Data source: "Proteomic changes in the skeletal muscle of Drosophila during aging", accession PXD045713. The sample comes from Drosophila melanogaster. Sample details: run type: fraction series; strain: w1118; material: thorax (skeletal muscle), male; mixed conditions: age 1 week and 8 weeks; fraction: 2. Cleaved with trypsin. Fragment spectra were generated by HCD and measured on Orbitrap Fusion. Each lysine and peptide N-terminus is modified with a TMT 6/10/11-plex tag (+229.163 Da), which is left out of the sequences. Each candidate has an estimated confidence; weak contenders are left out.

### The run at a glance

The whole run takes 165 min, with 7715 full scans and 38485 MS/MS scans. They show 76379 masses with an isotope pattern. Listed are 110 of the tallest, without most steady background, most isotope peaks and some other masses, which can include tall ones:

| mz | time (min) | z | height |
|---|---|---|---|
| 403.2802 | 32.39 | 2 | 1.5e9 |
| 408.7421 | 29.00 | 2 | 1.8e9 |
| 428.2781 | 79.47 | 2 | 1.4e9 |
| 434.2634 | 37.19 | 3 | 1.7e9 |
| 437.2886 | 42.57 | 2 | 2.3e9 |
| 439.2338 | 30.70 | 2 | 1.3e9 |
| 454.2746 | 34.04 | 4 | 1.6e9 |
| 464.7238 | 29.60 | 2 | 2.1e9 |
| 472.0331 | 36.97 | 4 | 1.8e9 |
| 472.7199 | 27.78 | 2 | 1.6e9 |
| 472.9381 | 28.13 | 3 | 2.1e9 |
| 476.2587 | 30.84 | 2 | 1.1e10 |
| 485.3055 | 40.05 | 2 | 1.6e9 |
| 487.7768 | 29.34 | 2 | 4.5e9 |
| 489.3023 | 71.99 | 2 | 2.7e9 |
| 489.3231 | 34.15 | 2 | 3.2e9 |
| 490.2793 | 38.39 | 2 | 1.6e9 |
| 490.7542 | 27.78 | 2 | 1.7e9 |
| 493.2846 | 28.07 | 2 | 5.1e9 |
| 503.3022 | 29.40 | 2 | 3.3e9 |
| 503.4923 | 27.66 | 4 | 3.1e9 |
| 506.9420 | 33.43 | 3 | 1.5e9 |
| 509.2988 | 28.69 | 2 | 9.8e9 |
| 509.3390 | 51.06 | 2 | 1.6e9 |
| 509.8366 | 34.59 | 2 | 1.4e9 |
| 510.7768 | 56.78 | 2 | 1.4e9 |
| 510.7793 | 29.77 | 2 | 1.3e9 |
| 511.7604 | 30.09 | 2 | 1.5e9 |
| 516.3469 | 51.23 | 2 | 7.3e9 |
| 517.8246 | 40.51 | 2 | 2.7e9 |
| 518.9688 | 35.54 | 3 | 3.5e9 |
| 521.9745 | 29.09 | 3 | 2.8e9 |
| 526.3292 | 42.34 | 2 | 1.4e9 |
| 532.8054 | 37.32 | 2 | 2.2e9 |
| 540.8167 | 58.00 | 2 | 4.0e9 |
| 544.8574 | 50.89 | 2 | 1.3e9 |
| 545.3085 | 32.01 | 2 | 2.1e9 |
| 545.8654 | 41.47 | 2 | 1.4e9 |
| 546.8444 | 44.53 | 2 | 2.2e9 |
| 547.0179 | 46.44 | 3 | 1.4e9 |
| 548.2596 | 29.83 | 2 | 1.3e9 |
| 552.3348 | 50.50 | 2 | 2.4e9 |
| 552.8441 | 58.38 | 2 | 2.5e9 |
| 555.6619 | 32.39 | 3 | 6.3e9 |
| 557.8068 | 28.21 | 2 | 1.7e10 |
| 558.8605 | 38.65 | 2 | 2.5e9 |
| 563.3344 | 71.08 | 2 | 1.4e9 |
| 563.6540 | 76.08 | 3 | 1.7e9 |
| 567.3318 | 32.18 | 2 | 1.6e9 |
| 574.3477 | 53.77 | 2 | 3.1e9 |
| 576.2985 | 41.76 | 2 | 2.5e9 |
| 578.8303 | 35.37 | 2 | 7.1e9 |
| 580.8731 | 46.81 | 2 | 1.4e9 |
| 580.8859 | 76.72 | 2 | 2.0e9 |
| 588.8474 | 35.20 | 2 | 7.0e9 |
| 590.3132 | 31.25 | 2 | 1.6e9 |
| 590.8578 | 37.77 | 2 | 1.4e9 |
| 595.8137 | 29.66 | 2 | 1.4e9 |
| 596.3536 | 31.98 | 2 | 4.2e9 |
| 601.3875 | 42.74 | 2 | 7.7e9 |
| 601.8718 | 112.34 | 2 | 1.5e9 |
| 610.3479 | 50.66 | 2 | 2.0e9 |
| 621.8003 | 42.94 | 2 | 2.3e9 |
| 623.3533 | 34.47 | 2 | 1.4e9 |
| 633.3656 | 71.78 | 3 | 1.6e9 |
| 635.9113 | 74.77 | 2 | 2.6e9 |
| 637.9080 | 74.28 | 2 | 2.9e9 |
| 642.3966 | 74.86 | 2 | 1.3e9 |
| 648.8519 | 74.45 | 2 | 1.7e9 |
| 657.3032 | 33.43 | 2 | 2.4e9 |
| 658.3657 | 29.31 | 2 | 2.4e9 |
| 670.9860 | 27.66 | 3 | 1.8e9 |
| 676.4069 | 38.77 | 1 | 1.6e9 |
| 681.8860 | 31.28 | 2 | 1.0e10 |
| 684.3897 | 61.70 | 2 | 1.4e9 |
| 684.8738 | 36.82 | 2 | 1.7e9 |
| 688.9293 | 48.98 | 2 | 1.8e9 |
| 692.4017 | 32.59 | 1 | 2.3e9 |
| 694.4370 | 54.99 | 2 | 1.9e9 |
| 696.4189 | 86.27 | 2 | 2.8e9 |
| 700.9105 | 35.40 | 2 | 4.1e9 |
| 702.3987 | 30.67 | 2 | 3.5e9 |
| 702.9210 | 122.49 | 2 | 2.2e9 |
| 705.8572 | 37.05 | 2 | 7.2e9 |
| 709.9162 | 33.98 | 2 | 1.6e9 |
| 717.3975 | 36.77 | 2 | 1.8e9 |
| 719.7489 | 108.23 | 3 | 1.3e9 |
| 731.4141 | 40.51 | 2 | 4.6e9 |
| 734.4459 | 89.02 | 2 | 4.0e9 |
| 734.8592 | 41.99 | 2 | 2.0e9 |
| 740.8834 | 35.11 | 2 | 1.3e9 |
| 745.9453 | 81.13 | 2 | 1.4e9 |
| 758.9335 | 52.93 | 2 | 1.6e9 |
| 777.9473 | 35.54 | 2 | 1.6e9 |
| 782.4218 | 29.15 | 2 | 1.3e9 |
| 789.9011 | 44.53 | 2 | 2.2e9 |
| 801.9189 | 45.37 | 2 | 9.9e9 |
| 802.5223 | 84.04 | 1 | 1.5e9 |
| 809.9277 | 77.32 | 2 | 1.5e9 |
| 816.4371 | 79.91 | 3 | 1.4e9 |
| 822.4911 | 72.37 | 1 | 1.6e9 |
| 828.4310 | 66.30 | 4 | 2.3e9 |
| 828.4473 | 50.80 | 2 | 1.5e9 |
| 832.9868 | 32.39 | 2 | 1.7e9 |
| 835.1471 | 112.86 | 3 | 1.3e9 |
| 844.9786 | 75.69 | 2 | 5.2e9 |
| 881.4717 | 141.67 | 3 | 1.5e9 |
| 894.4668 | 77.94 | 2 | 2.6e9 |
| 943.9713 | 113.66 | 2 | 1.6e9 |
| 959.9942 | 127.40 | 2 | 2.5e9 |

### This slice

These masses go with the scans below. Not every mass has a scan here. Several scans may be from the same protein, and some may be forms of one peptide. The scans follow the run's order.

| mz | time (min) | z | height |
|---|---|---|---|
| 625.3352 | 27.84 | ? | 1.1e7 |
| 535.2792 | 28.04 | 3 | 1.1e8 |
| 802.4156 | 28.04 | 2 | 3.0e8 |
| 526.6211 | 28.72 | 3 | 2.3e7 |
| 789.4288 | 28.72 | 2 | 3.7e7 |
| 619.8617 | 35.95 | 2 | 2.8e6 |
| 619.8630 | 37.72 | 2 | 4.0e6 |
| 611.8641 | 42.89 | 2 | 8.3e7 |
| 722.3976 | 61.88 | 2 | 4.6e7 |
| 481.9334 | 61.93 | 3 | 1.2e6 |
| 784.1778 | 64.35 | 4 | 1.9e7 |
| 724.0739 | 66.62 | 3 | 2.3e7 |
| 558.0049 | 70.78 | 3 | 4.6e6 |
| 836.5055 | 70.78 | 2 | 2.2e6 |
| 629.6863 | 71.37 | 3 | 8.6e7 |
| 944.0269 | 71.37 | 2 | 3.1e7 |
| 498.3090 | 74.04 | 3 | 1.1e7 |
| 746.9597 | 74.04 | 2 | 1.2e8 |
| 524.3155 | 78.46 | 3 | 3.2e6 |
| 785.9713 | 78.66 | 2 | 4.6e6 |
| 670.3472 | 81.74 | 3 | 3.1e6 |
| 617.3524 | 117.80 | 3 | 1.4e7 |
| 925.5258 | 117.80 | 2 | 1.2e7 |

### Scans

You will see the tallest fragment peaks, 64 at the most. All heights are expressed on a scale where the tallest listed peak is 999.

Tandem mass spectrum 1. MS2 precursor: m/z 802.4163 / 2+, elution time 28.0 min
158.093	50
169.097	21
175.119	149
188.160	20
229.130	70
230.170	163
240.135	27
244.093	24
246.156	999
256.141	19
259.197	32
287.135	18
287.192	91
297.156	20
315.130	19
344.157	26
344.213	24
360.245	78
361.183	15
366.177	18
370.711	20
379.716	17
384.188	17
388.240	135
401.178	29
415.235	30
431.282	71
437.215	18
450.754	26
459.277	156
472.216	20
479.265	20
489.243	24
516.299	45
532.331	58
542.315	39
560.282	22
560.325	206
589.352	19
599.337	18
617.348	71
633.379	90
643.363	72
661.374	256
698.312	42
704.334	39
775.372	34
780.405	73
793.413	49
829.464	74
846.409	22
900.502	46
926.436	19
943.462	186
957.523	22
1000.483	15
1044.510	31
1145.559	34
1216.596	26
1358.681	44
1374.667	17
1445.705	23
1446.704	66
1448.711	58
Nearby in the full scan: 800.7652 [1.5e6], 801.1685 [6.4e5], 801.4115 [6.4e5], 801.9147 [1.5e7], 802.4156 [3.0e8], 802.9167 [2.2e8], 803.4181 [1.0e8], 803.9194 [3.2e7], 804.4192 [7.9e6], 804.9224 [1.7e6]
What each peak is:
175.119  y1 +R
246.156  y2 +A
361.183  y3 +D
489.243  y5 +AG
560.282  y6 +A
704.334  y8 +GS
775.372  y9 +A
846.409  y10 +A
943.462  y11 +P
1044.510  y12 +T
1145.559  y13 +T
1216.596  y14 +A
287.192  b1 +G
388.240  b2 +T
459.277  b3 +A
560.325  b4 +T
661.374  b5 +T
829.464  b7 +PA
900.502  b8 +A
957.523  b9 +G
1358.681  b14
158.093  y1-17
229.130  y2-17
344.157  y3-17
401.178  y4-17
472.216  y5-17
926.436  y11-17
542.315  b4-18
643.363  b5-18
259.197  a1
360.245  a2
431.282  a3
532.331  a4
633.379  a5
793.413  precursor-18^2
169.097  int(PA)
240.135  int(PAA)
244.093  int(AGD)
287.135  int(AAGS)
297.156  int(PAAG)
315.130  int(AAGD)
384.188  int(PAAGS)
230.170  whole tag
Rank 1: GTATTPAAGSAAGDAR
Match confidence: firm, 99%

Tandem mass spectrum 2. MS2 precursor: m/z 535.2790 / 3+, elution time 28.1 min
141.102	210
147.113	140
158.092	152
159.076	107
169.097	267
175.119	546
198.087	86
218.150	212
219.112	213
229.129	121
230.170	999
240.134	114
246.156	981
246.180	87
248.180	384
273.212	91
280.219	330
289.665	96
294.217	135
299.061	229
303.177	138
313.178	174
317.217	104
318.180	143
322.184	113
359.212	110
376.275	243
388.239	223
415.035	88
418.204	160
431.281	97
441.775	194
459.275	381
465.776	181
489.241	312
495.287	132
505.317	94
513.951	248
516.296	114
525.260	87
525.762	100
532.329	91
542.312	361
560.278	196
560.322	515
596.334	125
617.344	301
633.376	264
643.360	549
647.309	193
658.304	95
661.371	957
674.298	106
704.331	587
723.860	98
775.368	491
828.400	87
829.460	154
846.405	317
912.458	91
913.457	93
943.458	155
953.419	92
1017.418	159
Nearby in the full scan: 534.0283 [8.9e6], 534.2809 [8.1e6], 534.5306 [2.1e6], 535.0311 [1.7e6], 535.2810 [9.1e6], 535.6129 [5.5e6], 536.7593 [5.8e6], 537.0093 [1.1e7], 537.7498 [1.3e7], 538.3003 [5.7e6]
Same neutral mass as scan 1, at another charge and at about the same time. Shared peaks include scan 1's y1, y2, y5, y6, y8, y9, y10 and y11.
What each peak is:
175.119  y1 +R
246.156  y2 +A
418.204  y4 +GD
489.241  y5 +A
560.278  y6 +A
647.309  y7 +S
704.331  y8 +G
775.368  y9 +A
846.405  y10 +A
943.458  y11 +P
388.239  b2 +GT
459.275  b3 +A
560.322  b4 +T
661.371  b5 +T
829.460  b7 +PA
158.092  y1-17
229.129  y2-17
828.400  y10-18
542.312  b4-18
643.360  b5-18
431.281  a3
532.329  a4
633.376  a5
141.102  int(PA-28)
159.076  int(SA)
169.097  int(PA)
240.134  int(PAA)
230.170  whole tag
Rank 1: GTATTPAAGSAAGDAR
Match confidence: firm, 99%

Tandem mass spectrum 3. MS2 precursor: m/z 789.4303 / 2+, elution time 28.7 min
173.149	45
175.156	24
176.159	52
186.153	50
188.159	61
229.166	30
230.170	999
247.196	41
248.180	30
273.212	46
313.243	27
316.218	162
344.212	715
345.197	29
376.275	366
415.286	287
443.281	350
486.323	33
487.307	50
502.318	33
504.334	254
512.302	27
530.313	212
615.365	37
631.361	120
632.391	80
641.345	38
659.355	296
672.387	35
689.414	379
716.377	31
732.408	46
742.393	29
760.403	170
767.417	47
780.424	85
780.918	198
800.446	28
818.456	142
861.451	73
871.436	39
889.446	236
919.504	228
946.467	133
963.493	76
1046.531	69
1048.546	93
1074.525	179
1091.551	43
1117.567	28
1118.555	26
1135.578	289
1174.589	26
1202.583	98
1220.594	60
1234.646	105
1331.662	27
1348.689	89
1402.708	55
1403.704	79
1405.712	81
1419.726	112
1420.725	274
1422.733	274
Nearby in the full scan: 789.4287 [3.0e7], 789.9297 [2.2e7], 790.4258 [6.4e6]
What each peak is:
376.275  y1 +K
504.334  y2 +Q
632.391  y3 +Q
689.414  y4 +G
818.456  y5 +E
919.504  y6 +T
1048.546  y7 +E
1135.578  y8 +S
1234.646  y9 +V
344.212  b1 +N
443.281  b2 +V
530.313  b3 +S
659.355  b4 +E
760.403  b5 +T
889.446  b6 +E
946.467  b7 +G
1074.525  b8 +Q
1202.583  b9 +Q
486.323  y2-18
487.307  y2-17
615.365  y3-17
672.387  y4-17
800.446  y5-18
1117.567  y8-18
1118.555  y8-17
512.302  b3-18
641.345  b4-18
742.393  b5-18
871.436  b6-18
316.218  a1
415.286  a2
502.318  a3
631.361  a4
732.408  a5
861.451  a6
1046.531  a8
1174.589  a9
780.424  precursor-18^2
780.918  precursor-17^2
230.170  whole tag
Rank 1: NVSETEGQQK
Match confidence: firm, 99%

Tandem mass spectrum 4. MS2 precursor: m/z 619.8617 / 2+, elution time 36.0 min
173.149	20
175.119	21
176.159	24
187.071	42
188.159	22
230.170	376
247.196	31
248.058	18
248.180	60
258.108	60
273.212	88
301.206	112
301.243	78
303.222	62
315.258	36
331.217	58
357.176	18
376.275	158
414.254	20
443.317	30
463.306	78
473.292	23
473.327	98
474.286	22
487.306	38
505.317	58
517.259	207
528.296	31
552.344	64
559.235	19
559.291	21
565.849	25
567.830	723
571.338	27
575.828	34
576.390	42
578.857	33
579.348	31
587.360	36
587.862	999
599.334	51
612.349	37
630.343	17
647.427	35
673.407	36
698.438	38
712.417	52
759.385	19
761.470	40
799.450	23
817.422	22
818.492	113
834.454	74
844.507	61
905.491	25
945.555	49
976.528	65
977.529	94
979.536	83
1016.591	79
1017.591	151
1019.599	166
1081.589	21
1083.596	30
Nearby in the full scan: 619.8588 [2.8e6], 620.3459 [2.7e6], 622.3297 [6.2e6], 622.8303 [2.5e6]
What each peak is:
376.275  y1 +K
463.306  y2 +S
576.390  y3 +L
647.427  y4 +A
761.470  y5 +N
331.217  b1 +T
844.507  y6-64
414.254  b2-64
528.296  b3-64
599.334  b4-64
712.417  b5-64
759.385  b5-17
799.450  b6-64
303.222  a1
587.862  precursor-64^2
230.170  whole tag
Rank 1: TM[Oxidation]NALSK
Match confidence: good, 90%

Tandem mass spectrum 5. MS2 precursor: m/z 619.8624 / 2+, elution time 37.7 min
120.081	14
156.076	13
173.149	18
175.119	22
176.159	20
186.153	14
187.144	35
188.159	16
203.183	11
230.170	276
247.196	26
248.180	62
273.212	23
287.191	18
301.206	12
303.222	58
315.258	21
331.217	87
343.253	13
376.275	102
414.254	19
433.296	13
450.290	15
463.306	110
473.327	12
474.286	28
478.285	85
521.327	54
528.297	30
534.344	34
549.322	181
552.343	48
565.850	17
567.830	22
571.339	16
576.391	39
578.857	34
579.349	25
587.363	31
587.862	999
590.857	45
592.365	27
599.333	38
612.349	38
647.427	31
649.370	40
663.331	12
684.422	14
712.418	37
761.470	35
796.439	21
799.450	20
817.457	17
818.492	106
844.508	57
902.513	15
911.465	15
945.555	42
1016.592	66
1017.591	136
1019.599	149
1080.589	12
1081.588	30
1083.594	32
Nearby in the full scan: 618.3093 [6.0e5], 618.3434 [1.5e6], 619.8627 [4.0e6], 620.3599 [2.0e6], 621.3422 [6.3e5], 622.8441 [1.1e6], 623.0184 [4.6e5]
The same precursor as scan 4, but 2 min later. Shared peaks include that scan's b1, y1, y2, y3, y4 and y5.
What each peak is:
376.275  y1 +K
463.306  y2 +S
576.391  y3 +L
647.427  y4 +A
761.470  y5 +N
331.217  b1 +T
663.331  b4 +M[Oxidation]NA
844.508  y6-64
414.254  b2-64
528.297  b3-64
599.333  b4-64
712.418  b5-64
799.450  b6-64
303.222  a1
587.862  precursor-64^2
230.170  whole tag
Rank 1: TM[Oxidation]NALSK
Match confidence: good, 90%

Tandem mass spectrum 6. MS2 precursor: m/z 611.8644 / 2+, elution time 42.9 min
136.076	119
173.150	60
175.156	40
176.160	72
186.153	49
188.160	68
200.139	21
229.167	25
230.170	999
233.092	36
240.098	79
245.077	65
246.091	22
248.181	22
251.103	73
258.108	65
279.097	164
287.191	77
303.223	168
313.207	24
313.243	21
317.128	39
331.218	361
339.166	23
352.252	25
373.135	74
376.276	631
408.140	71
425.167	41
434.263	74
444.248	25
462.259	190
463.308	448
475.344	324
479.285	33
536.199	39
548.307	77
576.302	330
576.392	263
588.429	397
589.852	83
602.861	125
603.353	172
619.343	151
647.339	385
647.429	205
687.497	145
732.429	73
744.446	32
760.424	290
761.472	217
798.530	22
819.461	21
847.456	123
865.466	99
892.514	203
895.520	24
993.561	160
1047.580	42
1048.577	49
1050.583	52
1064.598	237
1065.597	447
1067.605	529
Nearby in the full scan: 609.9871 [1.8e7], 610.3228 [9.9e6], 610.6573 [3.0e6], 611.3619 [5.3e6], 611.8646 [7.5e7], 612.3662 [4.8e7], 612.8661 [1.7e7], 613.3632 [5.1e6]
Relative to scan 4, this peptide measures about 15.99 Da lighter. Shared peaks include scan 4's b1, y1, y2, y3, y4 and y5.
What each peak is:
376.276  y1 +K
463.308  y2 +S
576.392  y3 +L
647.429  y4 +A
761.472  y5 +N
892.514  y6 +M
331.218  b1 +T
462.259  b2 +M
576.302  b3 +N
647.339  b4 +A
760.424  b5 +L
847.456  b6 +S
744.446  y5-17
444.248  b2-18
303.223  a1
434.263  a2
548.307  a3
619.343  a4
732.429  a5
819.461  a6
602.861  precursor-18^2
603.353  precursor-17^2
246.091  int(MN)
317.128  int(MNA)
230.170  whole tag
Rank 1: TMNALSK
Match confidence: firm, 99%

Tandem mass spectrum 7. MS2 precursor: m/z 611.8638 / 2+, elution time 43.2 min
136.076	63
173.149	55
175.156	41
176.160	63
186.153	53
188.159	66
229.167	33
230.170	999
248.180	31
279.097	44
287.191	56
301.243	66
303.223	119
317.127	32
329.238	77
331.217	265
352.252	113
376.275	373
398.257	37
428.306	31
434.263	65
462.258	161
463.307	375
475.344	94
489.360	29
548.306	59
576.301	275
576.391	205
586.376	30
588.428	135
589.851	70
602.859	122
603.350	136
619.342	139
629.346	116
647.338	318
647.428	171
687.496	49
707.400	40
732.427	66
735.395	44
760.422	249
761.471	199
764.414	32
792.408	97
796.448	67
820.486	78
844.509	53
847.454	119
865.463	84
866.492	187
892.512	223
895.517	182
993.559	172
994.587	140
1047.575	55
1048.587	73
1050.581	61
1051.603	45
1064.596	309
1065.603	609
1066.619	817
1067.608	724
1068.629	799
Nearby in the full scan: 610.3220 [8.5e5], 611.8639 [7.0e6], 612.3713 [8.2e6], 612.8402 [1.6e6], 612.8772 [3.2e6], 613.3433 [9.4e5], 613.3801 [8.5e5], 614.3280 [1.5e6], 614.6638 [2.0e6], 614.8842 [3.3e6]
Same precursor as scan 6 and at about the same time. Shared peaks include scan 6's b5, b6, y1, y2, y3, y4, y5 and y6.
What each peak is:
376.275  y1 +K
463.307  y2 +S
576.391  y3 +L
647.428  y4 +A
761.471  y5 +N
892.512  y6 +M
331.217  b1 +T
462.258  b2 +M
576.301  b3 +N
647.338  b4 +A
760.422  b5 +L
847.454  b6 +S
303.223  a1
434.263  a2
548.306  a3
619.342  a4
732.427  a5
602.859  precursor-18^2
603.350  precursor-17^2
317.127  int(MNA)
230.170  whole tag
Rank 1: TMNALSK
Match confidence: firm, 99%

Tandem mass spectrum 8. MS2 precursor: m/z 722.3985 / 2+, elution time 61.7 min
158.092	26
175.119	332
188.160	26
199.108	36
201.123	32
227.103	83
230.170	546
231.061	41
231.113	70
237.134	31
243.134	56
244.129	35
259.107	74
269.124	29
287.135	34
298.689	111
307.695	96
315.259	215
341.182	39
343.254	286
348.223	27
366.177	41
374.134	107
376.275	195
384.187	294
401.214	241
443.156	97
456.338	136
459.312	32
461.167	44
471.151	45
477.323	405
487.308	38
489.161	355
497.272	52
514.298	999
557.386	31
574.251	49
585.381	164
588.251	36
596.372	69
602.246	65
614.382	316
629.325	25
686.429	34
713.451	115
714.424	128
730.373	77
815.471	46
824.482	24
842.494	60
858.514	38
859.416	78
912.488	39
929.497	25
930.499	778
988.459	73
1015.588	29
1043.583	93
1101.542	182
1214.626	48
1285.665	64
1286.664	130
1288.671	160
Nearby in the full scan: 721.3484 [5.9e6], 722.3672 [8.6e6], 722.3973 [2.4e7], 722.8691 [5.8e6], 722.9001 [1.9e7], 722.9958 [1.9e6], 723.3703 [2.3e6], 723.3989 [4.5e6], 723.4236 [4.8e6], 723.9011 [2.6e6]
What each peak is:
175.119  y1 +R
401.214  y3 +PE
514.298  y4 +I
629.325  y5 +D
730.373  y6 +T
859.416  y7 +E
988.459  y8 +E
1101.542  y9 +L
343.254  b1 +I
456.338  b2 +L
585.381  b3 +E
714.424  b4 +E
815.471  b5 +T
930.499  b6 +D
1043.583  b7 +I
158.092  y1-17
287.135  y2-17
384.187  y3-17
497.272  y4-17
912.488  b6-18
315.259  a1
557.386  a3
686.429  a4
1015.588  a7
199.108  int(PE-28)
227.103  int(PE)
243.134  int(LE)
230.170  whole tag
Rank 1: ILEETDIPER
Match confidence: firm, 99%

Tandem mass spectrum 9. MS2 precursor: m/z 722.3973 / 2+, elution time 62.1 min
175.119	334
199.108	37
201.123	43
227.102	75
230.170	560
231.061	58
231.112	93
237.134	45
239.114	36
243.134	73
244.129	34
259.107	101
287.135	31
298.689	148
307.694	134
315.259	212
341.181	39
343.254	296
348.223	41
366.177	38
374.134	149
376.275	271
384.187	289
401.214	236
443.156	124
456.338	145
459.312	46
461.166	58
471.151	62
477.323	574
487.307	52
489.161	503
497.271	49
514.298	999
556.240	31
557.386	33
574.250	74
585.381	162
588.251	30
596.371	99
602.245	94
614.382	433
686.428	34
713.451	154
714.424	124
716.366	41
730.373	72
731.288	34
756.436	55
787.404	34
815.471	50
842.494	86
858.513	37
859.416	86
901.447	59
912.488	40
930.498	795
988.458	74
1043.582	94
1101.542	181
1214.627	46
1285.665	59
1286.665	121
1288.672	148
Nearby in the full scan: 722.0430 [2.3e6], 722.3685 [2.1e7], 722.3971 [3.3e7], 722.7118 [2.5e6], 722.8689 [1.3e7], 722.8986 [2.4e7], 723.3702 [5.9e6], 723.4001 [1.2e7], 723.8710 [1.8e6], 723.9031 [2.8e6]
The same precursor as scan 8 and at about the same time. Shared peaks include scan 8's b7, y1, y3, y4, y6, y7, y8 and y9.
What each peak is:
175.119  y1 +R
401.214  y3 +PE
514.298  y4 +I
730.373  y6 +TD
859.416  y7 +E
988.458  y8 +E
1101.542  y9 +L
343.254  b1 +I
456.338  b2 +L
585.381  b3 +E
714.424  b4 +E
815.471  b5 +T
930.498  b6 +D
1043.582  b7 +I
287.135  y2-17
384.187  y3-17
497.271  y4-17
912.488  b6-18
315.259  a1
557.386  a3
686.428  a4
199.108  int(PE-28)
227.102  int(PE)
243.134  int(LE)
230.170  whole tag
Rank 1: ILEETDIPER
Match confidence: firm, 99%

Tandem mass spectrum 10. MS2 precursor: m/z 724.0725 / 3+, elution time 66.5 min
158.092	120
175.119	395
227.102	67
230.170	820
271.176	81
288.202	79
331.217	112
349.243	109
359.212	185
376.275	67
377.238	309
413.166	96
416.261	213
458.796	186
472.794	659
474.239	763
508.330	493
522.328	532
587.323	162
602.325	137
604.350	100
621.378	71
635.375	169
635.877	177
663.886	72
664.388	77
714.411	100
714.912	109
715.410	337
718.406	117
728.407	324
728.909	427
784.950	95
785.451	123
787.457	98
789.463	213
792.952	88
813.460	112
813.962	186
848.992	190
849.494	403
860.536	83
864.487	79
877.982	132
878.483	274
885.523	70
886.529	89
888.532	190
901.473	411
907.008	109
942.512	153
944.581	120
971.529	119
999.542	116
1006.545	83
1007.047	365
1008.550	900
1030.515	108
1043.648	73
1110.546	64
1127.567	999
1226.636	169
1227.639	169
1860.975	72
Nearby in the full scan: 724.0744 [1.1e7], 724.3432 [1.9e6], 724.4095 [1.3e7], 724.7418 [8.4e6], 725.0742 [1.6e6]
What each peak is:
175.119  y1 +R
288.202  y2 +L
416.261  y3 +Q
602.325  y5 +GE
715.410  y6 +L
901.473  y8 +GE
1030.515  y9 +E
1127.567  y10 +P
1226.636  y11 +V
848.992  y13^2 +LK
359.212  b1 +E
474.239  b2 +D
587.323  b3 +L
944.581  b4 +K
472.794  b4^2
1043.648  b5 +V
522.328  b5^2
635.375  b7^2 +PE
663.886  b8^2 +G
728.407  b9^2 +E
784.950  b10^2 +L
813.460  b11^2 +G
877.982  b12^2 +E
158.092  y1-17
271.176  y2-17
1110.546  y10-17
331.217  a1
718.406  precursor-17^3
227.102  int(PE)
413.166  int(PEGE)
230.170  whole tag
635.877  b7^2 M+1
664.388  b8^2 M+1
728.909  b9^2 M+1
785.451  b10^2 M+1
813.962  b11^2 M+1
878.483  b12^2 M+1
1227.639  y11 M+1
Rank 1: EDLKVPEGELGEQLR
Match confidence: firm, 99%

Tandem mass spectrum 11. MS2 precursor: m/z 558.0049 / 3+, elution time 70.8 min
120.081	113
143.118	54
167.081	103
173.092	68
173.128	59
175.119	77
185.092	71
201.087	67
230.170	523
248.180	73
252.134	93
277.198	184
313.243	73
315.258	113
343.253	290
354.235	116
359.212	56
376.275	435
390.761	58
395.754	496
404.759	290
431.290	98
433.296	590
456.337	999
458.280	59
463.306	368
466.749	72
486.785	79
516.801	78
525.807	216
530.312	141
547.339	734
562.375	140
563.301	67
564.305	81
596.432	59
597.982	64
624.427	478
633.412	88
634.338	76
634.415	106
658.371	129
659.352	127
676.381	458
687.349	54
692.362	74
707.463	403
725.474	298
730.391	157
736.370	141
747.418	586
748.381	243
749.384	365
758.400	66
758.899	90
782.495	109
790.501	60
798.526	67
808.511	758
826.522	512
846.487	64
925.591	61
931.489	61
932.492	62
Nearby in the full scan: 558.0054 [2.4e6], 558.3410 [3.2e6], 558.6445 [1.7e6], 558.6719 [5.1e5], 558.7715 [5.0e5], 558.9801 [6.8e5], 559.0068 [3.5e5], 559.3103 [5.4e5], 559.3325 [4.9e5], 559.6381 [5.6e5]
What each peak is:
376.275  y1 +K
433.296  y2 +G
547.339  y3 +N
676.381  y4 +E
747.418  y5 +A
846.487  y6 +V
343.253  b1 +I
456.337  b2 +L
624.427  b4 +PA
725.474  b5 +T
826.522  b6 +T
925.591  b7 +V
530.312  y3-17
658.371  y4-18
659.352  y4-17
730.391  y5-17
707.463  b5-18
808.511  b6-18
315.258  a1
596.432  a4
798.526  a6
173.092  int(AT)
201.087  int(AE)
230.170  whole tag
Rank 1: ILPATTVAENGK
Match confidence: firm, 99%

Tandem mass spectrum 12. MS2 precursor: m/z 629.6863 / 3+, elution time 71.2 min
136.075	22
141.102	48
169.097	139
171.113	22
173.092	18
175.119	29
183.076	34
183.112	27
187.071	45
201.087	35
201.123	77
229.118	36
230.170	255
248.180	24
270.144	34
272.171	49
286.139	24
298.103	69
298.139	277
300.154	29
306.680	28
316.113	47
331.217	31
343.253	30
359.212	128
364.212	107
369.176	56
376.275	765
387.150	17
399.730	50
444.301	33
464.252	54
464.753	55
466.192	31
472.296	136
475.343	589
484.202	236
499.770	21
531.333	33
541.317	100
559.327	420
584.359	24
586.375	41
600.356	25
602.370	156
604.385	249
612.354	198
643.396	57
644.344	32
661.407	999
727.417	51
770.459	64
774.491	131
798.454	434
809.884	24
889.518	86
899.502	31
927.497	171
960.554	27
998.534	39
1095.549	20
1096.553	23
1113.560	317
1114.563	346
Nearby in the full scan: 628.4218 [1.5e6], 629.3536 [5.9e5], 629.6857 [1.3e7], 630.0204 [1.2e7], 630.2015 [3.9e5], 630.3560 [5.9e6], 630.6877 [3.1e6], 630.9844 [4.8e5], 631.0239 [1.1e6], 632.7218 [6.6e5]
What each peak is:
376.275  y1 +K
475.343  y2 +V
604.385  y3 +E
661.407  y4 +G
774.491  y5 +L
889.518  y6 +D
960.554  y7 +A
359.212  b1 +E
472.296  b2 +L
559.327  b3 +S
727.417  b5 +AP
798.454  b6 +A
927.497  b7 +E
998.534  b8 +A
1113.560  b9 +D
586.375  y3-18
643.396  y4-18
541.317  b3-18
612.354  b4-18
1095.549  b9-18
331.217  a1
444.301  a2
531.333  a3
770.459  a6
899.502  a7
141.102  int(AP-28)
169.097  int(AP)
171.113  int(LG)
173.092  int(AE-28)
183.076  int(AE-18)
183.112  int(LS-18)
187.071  int(AD)
201.087  int(AE)
201.123  int(LS)
229.118  int(DL)
286.139  int(DLG)
298.103  int(EAD-18)
298.139  int(PAE)
300.154  int(ADL)
316.113  int(EAD)
369.176  int(APAE)
387.150  int(AEAD)
484.202  int(PAEAD)
230.170  whole tag
1096.553  b9-18 M+1
1114.563  b9 M+1
Rank 1: ELSAPAEADLGEVK
Match confidence: firm, 99%

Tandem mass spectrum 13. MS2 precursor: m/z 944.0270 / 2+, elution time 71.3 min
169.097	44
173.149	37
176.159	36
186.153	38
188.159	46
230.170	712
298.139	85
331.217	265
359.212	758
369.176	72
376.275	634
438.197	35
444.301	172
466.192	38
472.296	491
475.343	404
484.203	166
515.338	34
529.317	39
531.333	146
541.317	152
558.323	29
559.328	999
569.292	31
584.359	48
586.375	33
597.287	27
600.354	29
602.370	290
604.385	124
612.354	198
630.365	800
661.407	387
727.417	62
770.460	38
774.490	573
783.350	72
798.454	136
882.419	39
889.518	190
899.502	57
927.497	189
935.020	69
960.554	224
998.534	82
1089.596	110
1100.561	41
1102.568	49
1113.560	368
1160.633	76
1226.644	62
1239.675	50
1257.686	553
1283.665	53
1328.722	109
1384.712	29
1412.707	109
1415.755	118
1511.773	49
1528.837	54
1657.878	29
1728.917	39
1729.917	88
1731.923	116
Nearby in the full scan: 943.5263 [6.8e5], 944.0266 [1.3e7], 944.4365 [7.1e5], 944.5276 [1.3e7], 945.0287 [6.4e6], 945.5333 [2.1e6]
The same neutral mass as scan 12, in a different charge state and at about the same time. Recurring here: that scan's b9, y1, y2, y3, y4, y5, y6 and y7.
What each peak is:
376.275  y1 +K
475.343  y2 +V
604.385  y3 +E
661.407  y4 +G
774.490  y5 +L
889.518  y6 +D
960.554  y7 +A
1089.596  y8 +E
1160.633  y9 +A
1257.686  y10 +P
1328.722  y11 +A
1415.755  y12 +S
1528.837  y13 +L
359.212  b1 +E
472.296  b2 +L
559.328  b3 +S
630.365  b4 +A
727.417  b5 +P
798.454  b6 +A
927.497  b7 +E
998.534  b8 +A
1113.560  b9 +D
1226.644  b10 +L
1283.665  b11 +G
1412.707  b12 +E
1511.773  b13 +V
586.375  y3-18
1239.675  y10-18
541.317  b3-18
612.354  b4-18
331.217  a1
444.301  a2
531.333  a3
602.370  a4
770.460  a6
899.502  a7
1384.712  a12
935.020  precursor-18^2
169.097  int(AP)
298.139  int(PAE)
369.176  int(APAE)
484.203  int(PAEAD)
597.287  int(PAEADL)
230.170  whole tag
Rank 1: ELSAPAEADLGEVK
Match confidence: firm, 99%

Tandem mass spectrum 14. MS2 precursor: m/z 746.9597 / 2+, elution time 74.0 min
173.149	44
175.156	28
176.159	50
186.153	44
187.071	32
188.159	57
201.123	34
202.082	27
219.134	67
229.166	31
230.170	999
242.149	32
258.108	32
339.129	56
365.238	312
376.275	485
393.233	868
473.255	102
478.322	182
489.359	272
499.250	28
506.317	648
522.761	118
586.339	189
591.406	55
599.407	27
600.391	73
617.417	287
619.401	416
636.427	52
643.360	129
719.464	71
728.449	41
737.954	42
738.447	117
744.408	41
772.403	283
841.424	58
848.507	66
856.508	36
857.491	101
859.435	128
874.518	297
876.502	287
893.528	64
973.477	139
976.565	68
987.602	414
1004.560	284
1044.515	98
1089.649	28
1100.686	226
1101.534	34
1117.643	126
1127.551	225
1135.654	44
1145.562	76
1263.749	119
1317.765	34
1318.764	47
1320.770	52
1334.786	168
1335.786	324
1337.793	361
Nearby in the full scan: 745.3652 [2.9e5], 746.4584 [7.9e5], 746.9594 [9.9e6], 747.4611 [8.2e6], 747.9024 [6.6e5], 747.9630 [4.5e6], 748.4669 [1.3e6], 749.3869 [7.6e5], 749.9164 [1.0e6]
What each peak is:
376.275  y1 +K
489.359  y2 +L
617.417  y3 +Q
874.518  y5 +QE
987.602  y6 +L
1100.686  y7 +I
393.233  b1 +Y
506.317  b2 +I
619.401  b3 +L
876.502  b5 +QE
1004.560  b6 +Q
1117.643  b7 +L
599.407  y3-18
600.391  y3-17
728.449  y4-18
856.508  y5-18
857.491  y5-17
365.238  a1
478.322  a2
591.406  a3
848.507  a5
976.565  a6
1089.649  a7
737.954  precursor-18^2
738.447  precursor-17^2
242.149  int(LQ)
258.108  int(QE)
499.250  int(LQEQ)
230.170  whole tag
Rank 1: YILQEQLK
Match confidence: firm, 99%

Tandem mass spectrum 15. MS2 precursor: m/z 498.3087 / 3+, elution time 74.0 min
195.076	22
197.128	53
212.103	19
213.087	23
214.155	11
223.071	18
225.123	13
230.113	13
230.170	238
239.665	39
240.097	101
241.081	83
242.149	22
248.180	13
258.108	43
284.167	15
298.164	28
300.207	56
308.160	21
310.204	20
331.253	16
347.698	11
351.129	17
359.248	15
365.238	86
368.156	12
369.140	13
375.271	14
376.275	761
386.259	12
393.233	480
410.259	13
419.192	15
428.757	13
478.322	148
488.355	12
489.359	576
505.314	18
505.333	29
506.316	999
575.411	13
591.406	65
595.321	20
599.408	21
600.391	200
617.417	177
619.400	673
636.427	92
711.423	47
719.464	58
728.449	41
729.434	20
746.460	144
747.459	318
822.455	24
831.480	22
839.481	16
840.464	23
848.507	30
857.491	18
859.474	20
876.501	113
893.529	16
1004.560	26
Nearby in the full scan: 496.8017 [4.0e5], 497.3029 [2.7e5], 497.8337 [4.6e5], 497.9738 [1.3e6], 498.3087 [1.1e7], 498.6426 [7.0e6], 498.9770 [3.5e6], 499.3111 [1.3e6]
Same neutral mass as scan 14, at another charge and at about the same time. Recurring here: scan 14's b1, b2, b3, b5, b6, y1, y2 and y3.
What each peak is:
376.275  y1 +K
489.359  y2 +L
617.417  y3 +Q
746.460  y4 +E
393.233  b1 +Y
506.316  b2 +I
619.400  b3 +L
747.459  b4 +Q
876.501  b5 +E
1004.560  b6 +Q
359.248  y1-17
599.408  y3-18
600.391  y3-17
728.449  y4-18
729.434  y4-17
857.491  y5-17
428.757  y5-18^2
859.474  b5-17
365.238  a1
478.322  a2
591.406  a3
719.464  a4
848.507  a5
214.155  int(LQ-28)
230.113  int(QE-28)
240.097  int(QE-18)
242.149  int(LQ)
258.108  int(QE)
230.170  whole tag
Rank 1: YILQEQLK
Match confidence: firm, 99%

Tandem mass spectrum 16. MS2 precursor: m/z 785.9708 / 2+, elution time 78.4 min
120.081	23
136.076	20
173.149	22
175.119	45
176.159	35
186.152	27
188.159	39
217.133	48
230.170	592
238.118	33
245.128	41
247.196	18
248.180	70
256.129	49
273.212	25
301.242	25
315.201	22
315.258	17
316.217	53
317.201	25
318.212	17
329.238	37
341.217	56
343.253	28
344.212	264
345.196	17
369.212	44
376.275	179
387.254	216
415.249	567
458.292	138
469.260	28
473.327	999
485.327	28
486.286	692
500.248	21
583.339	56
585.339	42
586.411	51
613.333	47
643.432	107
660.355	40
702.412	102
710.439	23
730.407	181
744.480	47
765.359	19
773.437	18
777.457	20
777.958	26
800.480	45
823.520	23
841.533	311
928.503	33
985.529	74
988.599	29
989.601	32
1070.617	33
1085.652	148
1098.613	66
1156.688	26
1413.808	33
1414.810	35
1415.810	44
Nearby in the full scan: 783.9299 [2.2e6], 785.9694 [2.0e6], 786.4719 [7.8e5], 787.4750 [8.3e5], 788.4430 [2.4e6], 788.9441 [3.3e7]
What each peak is:
376.275  y1 +K
473.327  y2 +P
586.411  y3 +L
643.432  y4 +G
744.480  y5 +T
841.533  y6 +P
988.599  y7 +F
1085.652  y8 +P
1156.688  y9 +A
344.212  b1 +N
415.249  b2 +A
486.286  b3 +A
583.339  b4 +P
730.407  b5 +F
928.503  b7 +PT
985.529  b8 +G
1098.613  b9 +L
823.520  y6-18
469.260  b3-17
316.217  a1
387.254  a2
458.292  a3
702.412  a5
1070.617  a9
777.457  precursor-17^2
217.133  int(PF-28)
238.118  int(PTG-18)
245.128  int(PF)
256.129  int(PTG)
369.212  int(PTGL)
500.248  int(PFPTG)
613.333  int(PFPTGL)
120.081  Imm-F
230.170  whole tag
777.958  precursor-17^2 M+1
989.601  y7 M+1
Rank 1: NAAPFPTGLPK
Match confidence: firm, 99%

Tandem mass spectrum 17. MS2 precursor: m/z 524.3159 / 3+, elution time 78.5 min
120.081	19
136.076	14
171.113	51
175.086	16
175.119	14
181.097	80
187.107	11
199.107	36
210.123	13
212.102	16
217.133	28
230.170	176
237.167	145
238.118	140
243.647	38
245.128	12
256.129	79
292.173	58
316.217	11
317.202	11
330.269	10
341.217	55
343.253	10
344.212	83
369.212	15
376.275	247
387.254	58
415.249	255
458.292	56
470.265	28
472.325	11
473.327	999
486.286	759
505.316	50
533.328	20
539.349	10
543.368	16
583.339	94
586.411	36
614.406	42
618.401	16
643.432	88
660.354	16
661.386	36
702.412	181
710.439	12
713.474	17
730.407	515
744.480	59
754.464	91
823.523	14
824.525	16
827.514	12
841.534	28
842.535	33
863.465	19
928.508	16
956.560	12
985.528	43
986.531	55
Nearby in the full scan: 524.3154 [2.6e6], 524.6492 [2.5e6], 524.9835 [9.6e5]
The same neutral mass as scan 16, at another charge and at about the same time. Shared peaks include scan 16's b7, b8, y1, y2, y3, y4, y5 and y6.
What each peak is:
376.275  y1 +K
473.327  y2 +P
237.167  y2^2
586.411  y3 +L
643.432  y4 +G
744.480  y5 +T
841.534  y6 +P
344.212  b1 +N
415.249  b2 +A
486.286  b3 +A
583.339  b4 +P
730.407  b5 +F
928.508  b7 +PT
985.528  b8 +G
823.523  y6-18
316.217  a1
387.254  a2
458.292  a3
702.412  a5
171.113  int(GL)
181.097  int(PT-18)
199.107  int(PT)
217.133  int(PF-28)
238.118  int(PTG-18)
245.128  int(PF)
256.129  int(PTG)
369.212  int(PTGL)
120.081  Imm-F
230.170  whole tag
Rank 1: NAAPFPTGLPK
Match confidence: firm, 99%

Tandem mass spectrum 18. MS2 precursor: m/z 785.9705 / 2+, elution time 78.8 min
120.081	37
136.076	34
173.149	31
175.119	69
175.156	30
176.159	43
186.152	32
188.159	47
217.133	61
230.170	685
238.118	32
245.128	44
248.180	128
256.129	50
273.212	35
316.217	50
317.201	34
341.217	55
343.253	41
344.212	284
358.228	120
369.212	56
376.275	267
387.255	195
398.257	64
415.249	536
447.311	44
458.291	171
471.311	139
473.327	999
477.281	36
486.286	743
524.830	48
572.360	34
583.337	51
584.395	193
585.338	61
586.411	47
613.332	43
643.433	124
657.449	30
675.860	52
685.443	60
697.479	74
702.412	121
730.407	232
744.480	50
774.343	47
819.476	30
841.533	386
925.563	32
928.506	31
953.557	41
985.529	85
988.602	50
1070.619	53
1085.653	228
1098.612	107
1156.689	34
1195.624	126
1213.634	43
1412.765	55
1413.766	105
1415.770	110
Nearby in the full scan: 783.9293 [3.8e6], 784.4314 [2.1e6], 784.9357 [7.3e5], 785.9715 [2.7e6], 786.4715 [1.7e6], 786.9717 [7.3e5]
Same neutral mass as scan 17, in a different charge state and at about the same time. Recurring here: scan 17's b7, b8, y1, y2, y3, y4, y5 and y6.
What each peak is:
376.275  y1 +K
473.327  y2 +P
586.411  y3 +L
643.433  y4 +G
744.480  y5 +T
841.533  y6 +P
988.602  y7 +F
1085.653  y8 +P
1156.689  y9 +A
344.212  b1 +N
415.249  b2 +A
486.286  b3 +A
583.337  b4 +P
730.407  b5 +F
928.506  b7 +PT
985.529  b8 +G
1098.612  b9 +L
316.217  a1
387.255  a2
458.291  a3
702.412  a5
1070.619  a9
217.133  int(PF-28)
238.118  int(PTG-18)
245.128  int(PF)
256.129  int(PTG)
369.212  int(PTGL)
613.332  int(PFPTGL)
120.081  Imm-F
230.170  whole tag
Rank 1: NAAPFPTGLPK
Match confidence: firm, 99%

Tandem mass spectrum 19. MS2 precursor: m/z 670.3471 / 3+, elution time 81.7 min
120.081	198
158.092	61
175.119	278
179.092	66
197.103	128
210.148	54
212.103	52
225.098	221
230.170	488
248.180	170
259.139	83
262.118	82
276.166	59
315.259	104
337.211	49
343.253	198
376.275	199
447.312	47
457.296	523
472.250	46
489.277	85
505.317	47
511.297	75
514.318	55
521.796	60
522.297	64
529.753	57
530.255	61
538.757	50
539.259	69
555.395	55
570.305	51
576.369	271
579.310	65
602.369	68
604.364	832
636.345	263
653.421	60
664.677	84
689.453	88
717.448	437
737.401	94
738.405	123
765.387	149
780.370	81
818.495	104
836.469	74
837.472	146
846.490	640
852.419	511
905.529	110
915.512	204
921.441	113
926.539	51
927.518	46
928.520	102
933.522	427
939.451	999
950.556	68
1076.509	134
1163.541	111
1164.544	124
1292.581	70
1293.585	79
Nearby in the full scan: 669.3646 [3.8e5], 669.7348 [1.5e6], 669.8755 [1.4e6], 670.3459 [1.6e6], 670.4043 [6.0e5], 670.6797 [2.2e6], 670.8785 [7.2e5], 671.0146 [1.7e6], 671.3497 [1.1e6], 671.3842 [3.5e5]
What each peak is:
175.119  y1 +R
276.166  y2 +T
489.277  y4 +NV
636.345  y5 +F
765.387  y6 +E
852.419  y7 +S
939.451  y8 +S
1076.509  y9 +H
538.757  y9^2
1163.541  y10 +S
1292.581  y11 +E
343.253  b1 +L
457.296  b2 +N
604.364  b3 +F
717.448  b4 +L
846.490  b5 +E
933.522  b6 +S
579.310  b8^2 +HS
158.092  y1-17
259.139  y2-17
472.250  y4-17
921.441  y8-18
529.753  y9-18^2
915.512  b6-18
570.305  b8-18^2
315.259  a1
576.369  a3
689.453  a4
818.495  a5
905.529  a6
664.677  precursor-17^3
197.103  int(SH-28)
225.098  int(SH)
262.118  int(NF)
120.081  Imm-F
230.170  whole tag
530.255  y9-18^2 M+1
1164.544  y10 M+1
1293.585  y11 M+1
Rank 1: LNFLESHSSEFNVTR
Match confidence: firm, 99%

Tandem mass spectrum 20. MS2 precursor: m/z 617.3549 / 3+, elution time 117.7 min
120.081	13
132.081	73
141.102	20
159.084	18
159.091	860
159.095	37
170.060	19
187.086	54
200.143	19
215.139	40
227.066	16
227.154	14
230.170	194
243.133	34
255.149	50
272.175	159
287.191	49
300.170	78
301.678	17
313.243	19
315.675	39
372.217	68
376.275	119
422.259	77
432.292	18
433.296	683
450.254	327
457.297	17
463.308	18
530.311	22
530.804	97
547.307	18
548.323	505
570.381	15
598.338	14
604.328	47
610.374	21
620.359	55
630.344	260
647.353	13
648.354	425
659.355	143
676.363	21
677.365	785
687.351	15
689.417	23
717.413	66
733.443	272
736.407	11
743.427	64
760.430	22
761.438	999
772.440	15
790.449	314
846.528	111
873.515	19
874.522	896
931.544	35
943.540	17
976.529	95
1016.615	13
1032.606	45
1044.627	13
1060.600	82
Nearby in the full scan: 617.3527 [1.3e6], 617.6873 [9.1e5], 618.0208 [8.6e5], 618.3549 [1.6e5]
What each peak is:
376.275  y1 +K
433.296  y2 +G
548.323  y3 +D
677.365  y4 +E
790.449  y5 +I
976.529  y6 +W
287.191  b1 +G
450.254  b2 +Y
547.307  b3 +P
648.354  b4 +T
761.438  b5 +L
874.522  b6 +L
1060.600  b7 +W
530.311  y3-18
659.355  y4-18
772.440  y5-18
630.344  b4-18
743.427  b5-18
422.259  a2
620.359  a4
733.443  a5
846.528  a6
1032.606  a7
215.139  int(TL)
243.133  int(IE)
272.175  int(LW-28)
300.170  int(LW)
159.091  Imm-W
230.170  whole tag
Rank 1: GYPTLLWIEDGK
Match confidence: firm, 99%

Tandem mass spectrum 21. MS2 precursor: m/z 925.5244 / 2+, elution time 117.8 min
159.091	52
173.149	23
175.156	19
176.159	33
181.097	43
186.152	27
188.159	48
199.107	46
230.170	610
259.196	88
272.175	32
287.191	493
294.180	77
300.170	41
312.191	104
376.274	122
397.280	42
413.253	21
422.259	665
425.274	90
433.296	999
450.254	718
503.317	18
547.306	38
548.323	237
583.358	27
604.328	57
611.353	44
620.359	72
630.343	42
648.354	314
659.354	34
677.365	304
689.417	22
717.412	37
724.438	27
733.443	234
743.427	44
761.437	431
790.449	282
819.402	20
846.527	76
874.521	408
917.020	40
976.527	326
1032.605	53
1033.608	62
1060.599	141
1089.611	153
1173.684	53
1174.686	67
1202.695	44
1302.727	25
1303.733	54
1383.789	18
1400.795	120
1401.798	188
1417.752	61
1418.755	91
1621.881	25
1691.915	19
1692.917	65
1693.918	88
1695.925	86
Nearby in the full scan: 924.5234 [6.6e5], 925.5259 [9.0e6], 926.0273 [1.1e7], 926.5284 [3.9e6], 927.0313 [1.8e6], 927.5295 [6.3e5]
Same neutral mass as scan 20, at another charge and at about the same time. Recurring here: scan 20's b6, b7, y1, y2, y3, y4, y5 and y6.
What each peak is:
376.274  y1 +K
433.296  y2 +G
548.323  y3 +D
677.365  y4 +E
790.449  y5 +I
976.527  y6 +W
1089.611  y7 +L
1202.695  y8 +L
1303.733  y9 +T
1400.795  y10 +P
287.191  b1 +G
450.254  b2 +Y
547.306  b3 +P
648.354  b4 +T
761.437  b5 +L
874.521  b6 +L
1060.599  b7 +W
1173.684  b8 +I
1302.727  b9 +E
1417.752  b10 +D
659.354  y4-18
630.343  b4-18
743.427  b5-18
259.196  a1
422.259  a2
620.359  a4
733.443  a5
846.527  a6
1032.605  a7
181.097  int(PT-18)
199.107  int(PT)
272.175  int(LW-28)
294.180  int(PTL-18)
300.170  int(LW)
312.191  int(PTL)
413.253  int(LLW)
425.274  int(PTLL)
611.353  int(PTLLW)
724.438  int(PTLLWI)
159.091  Imm-W
230.170  whole tag
1033.608  a7 M+1
1174.686  b8 M+1
1401.798  y10 M+1
1418.755  b10 M+1
Rank 1: GYPTLLWIEDGK
Match confidence: firm, 99%

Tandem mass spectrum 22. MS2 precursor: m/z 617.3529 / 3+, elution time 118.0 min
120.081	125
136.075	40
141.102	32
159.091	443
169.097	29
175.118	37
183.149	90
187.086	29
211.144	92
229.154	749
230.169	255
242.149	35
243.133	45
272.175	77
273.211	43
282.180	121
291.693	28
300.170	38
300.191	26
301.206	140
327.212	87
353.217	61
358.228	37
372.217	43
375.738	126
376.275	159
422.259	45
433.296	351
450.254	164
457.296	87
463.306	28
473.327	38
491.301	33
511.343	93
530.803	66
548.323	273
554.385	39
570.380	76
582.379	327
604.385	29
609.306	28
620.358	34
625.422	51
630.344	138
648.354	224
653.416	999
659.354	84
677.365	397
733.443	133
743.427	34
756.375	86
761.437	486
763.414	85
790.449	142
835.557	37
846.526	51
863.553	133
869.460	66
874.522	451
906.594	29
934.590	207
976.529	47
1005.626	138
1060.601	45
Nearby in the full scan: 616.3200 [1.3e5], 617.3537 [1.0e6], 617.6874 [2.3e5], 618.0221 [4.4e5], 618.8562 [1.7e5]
Same neutral mass as scan 21, in a different charge state and at about the same time. Recurring here: that scan's b6, b7, y1, y2, y3, y4, y5 and y6.
What each peak is:
376.275  y1 +K
433.296  y2 +G
548.323  y3 +D
677.365  y4 +E
790.449  y5 +I
976.529  y6 +W
450.254  b2 +GY
648.354  b4 +PT
761.437  b5 +L
874.522  b6 +L
1060.601  b7 +W
659.354  y4-18
630.344  b4-18
743.427  b5-18
422.259  a2
620.358  a4
733.443  a5
846.526  a6
243.133  int(IE)
272.175  int(LW-28)
300.170  int(LW)
136.075  Imm-Y
159.091  Imm-W
230.169  whole tag
Rank 1: GYPTLLWIEDGK
Match confidence: firm, 99%

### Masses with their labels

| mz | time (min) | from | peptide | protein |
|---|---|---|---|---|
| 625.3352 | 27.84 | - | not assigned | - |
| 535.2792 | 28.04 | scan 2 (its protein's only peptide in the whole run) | GTATTPAAGSAAGDAR | dlg1 (or a close relative) (rests on one peptide) |
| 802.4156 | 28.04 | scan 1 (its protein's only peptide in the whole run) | GTATTPAAGSAAGDAR | dlg1 (or a close relative) (rests on one peptide) |
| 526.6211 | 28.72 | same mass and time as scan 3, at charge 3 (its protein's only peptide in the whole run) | NVSETEGQQK | Oligopeptide transporter 1 (X2JCG8) (rests on one peptide) |
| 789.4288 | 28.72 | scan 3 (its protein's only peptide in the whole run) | NVSETEGQQK | Oligopeptide transporter 1 (X2JCG8) (rests on one peptide) |
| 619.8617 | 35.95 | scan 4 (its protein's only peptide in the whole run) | TM[Oxidation]NALSK | Pka-R1 (rests on one peptide) |
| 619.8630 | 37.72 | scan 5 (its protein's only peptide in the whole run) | TM[Oxidation]NALSK | Pka-R1 (rests on one peptide) |
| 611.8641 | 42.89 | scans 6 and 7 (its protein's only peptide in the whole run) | TMNALSK | Pka-R1 (rests on one peptide) |
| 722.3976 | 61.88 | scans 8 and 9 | ILEETDIPER | Lon |
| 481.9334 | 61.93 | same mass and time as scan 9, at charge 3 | ILEETDIPER | Lon |
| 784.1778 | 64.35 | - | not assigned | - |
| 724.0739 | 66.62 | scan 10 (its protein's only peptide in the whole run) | EDLKVPEGELGEQLR | eEF5 (rests on one peptide) |
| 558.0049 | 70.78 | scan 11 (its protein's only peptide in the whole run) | ILPATTVAENGK | Doa (rests on one peptide) |
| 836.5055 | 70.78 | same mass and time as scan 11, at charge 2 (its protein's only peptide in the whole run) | ILPATTVAENGK | Doa (rests on one peptide) |
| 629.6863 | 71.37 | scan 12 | ELSAPAEADLGEVK | prtp |
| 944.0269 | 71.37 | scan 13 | ELSAPAEADLGEVK | prtp |
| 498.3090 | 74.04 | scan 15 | YILQEQLK | Lon |
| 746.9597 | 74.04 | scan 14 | YILQEQLK | Lon |
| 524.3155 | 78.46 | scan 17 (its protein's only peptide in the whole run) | NAAPFPTGLPK | woc (rests on one peptide) |
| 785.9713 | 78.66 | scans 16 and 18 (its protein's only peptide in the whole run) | NAAPFPTGLPK | woc (rests on one peptide) |
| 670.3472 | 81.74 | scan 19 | LNFLESHSSEFNVTR | Lon |
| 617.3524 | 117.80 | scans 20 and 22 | GYPTLLWIEDGK | prtp |
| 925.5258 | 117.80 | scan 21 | GYPTLLWIEDGK | prtp |

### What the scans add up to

- Scans 8, 9, 14, 15 and 19: 3 peptides of Lon protease homolog, mitochondrial (Lon, Q7KUT2). These scans cover residues 390-399, 435-442 and 486-500 of its 1024 residues.
- Scans 12, 13, 20, 21 and 22: 2 peptides of Thioredoxin domain-containing protein 5 homolog (prtp, Q9VYV3). These scans cover residues 143-156 and 238-249 of its 416 residues.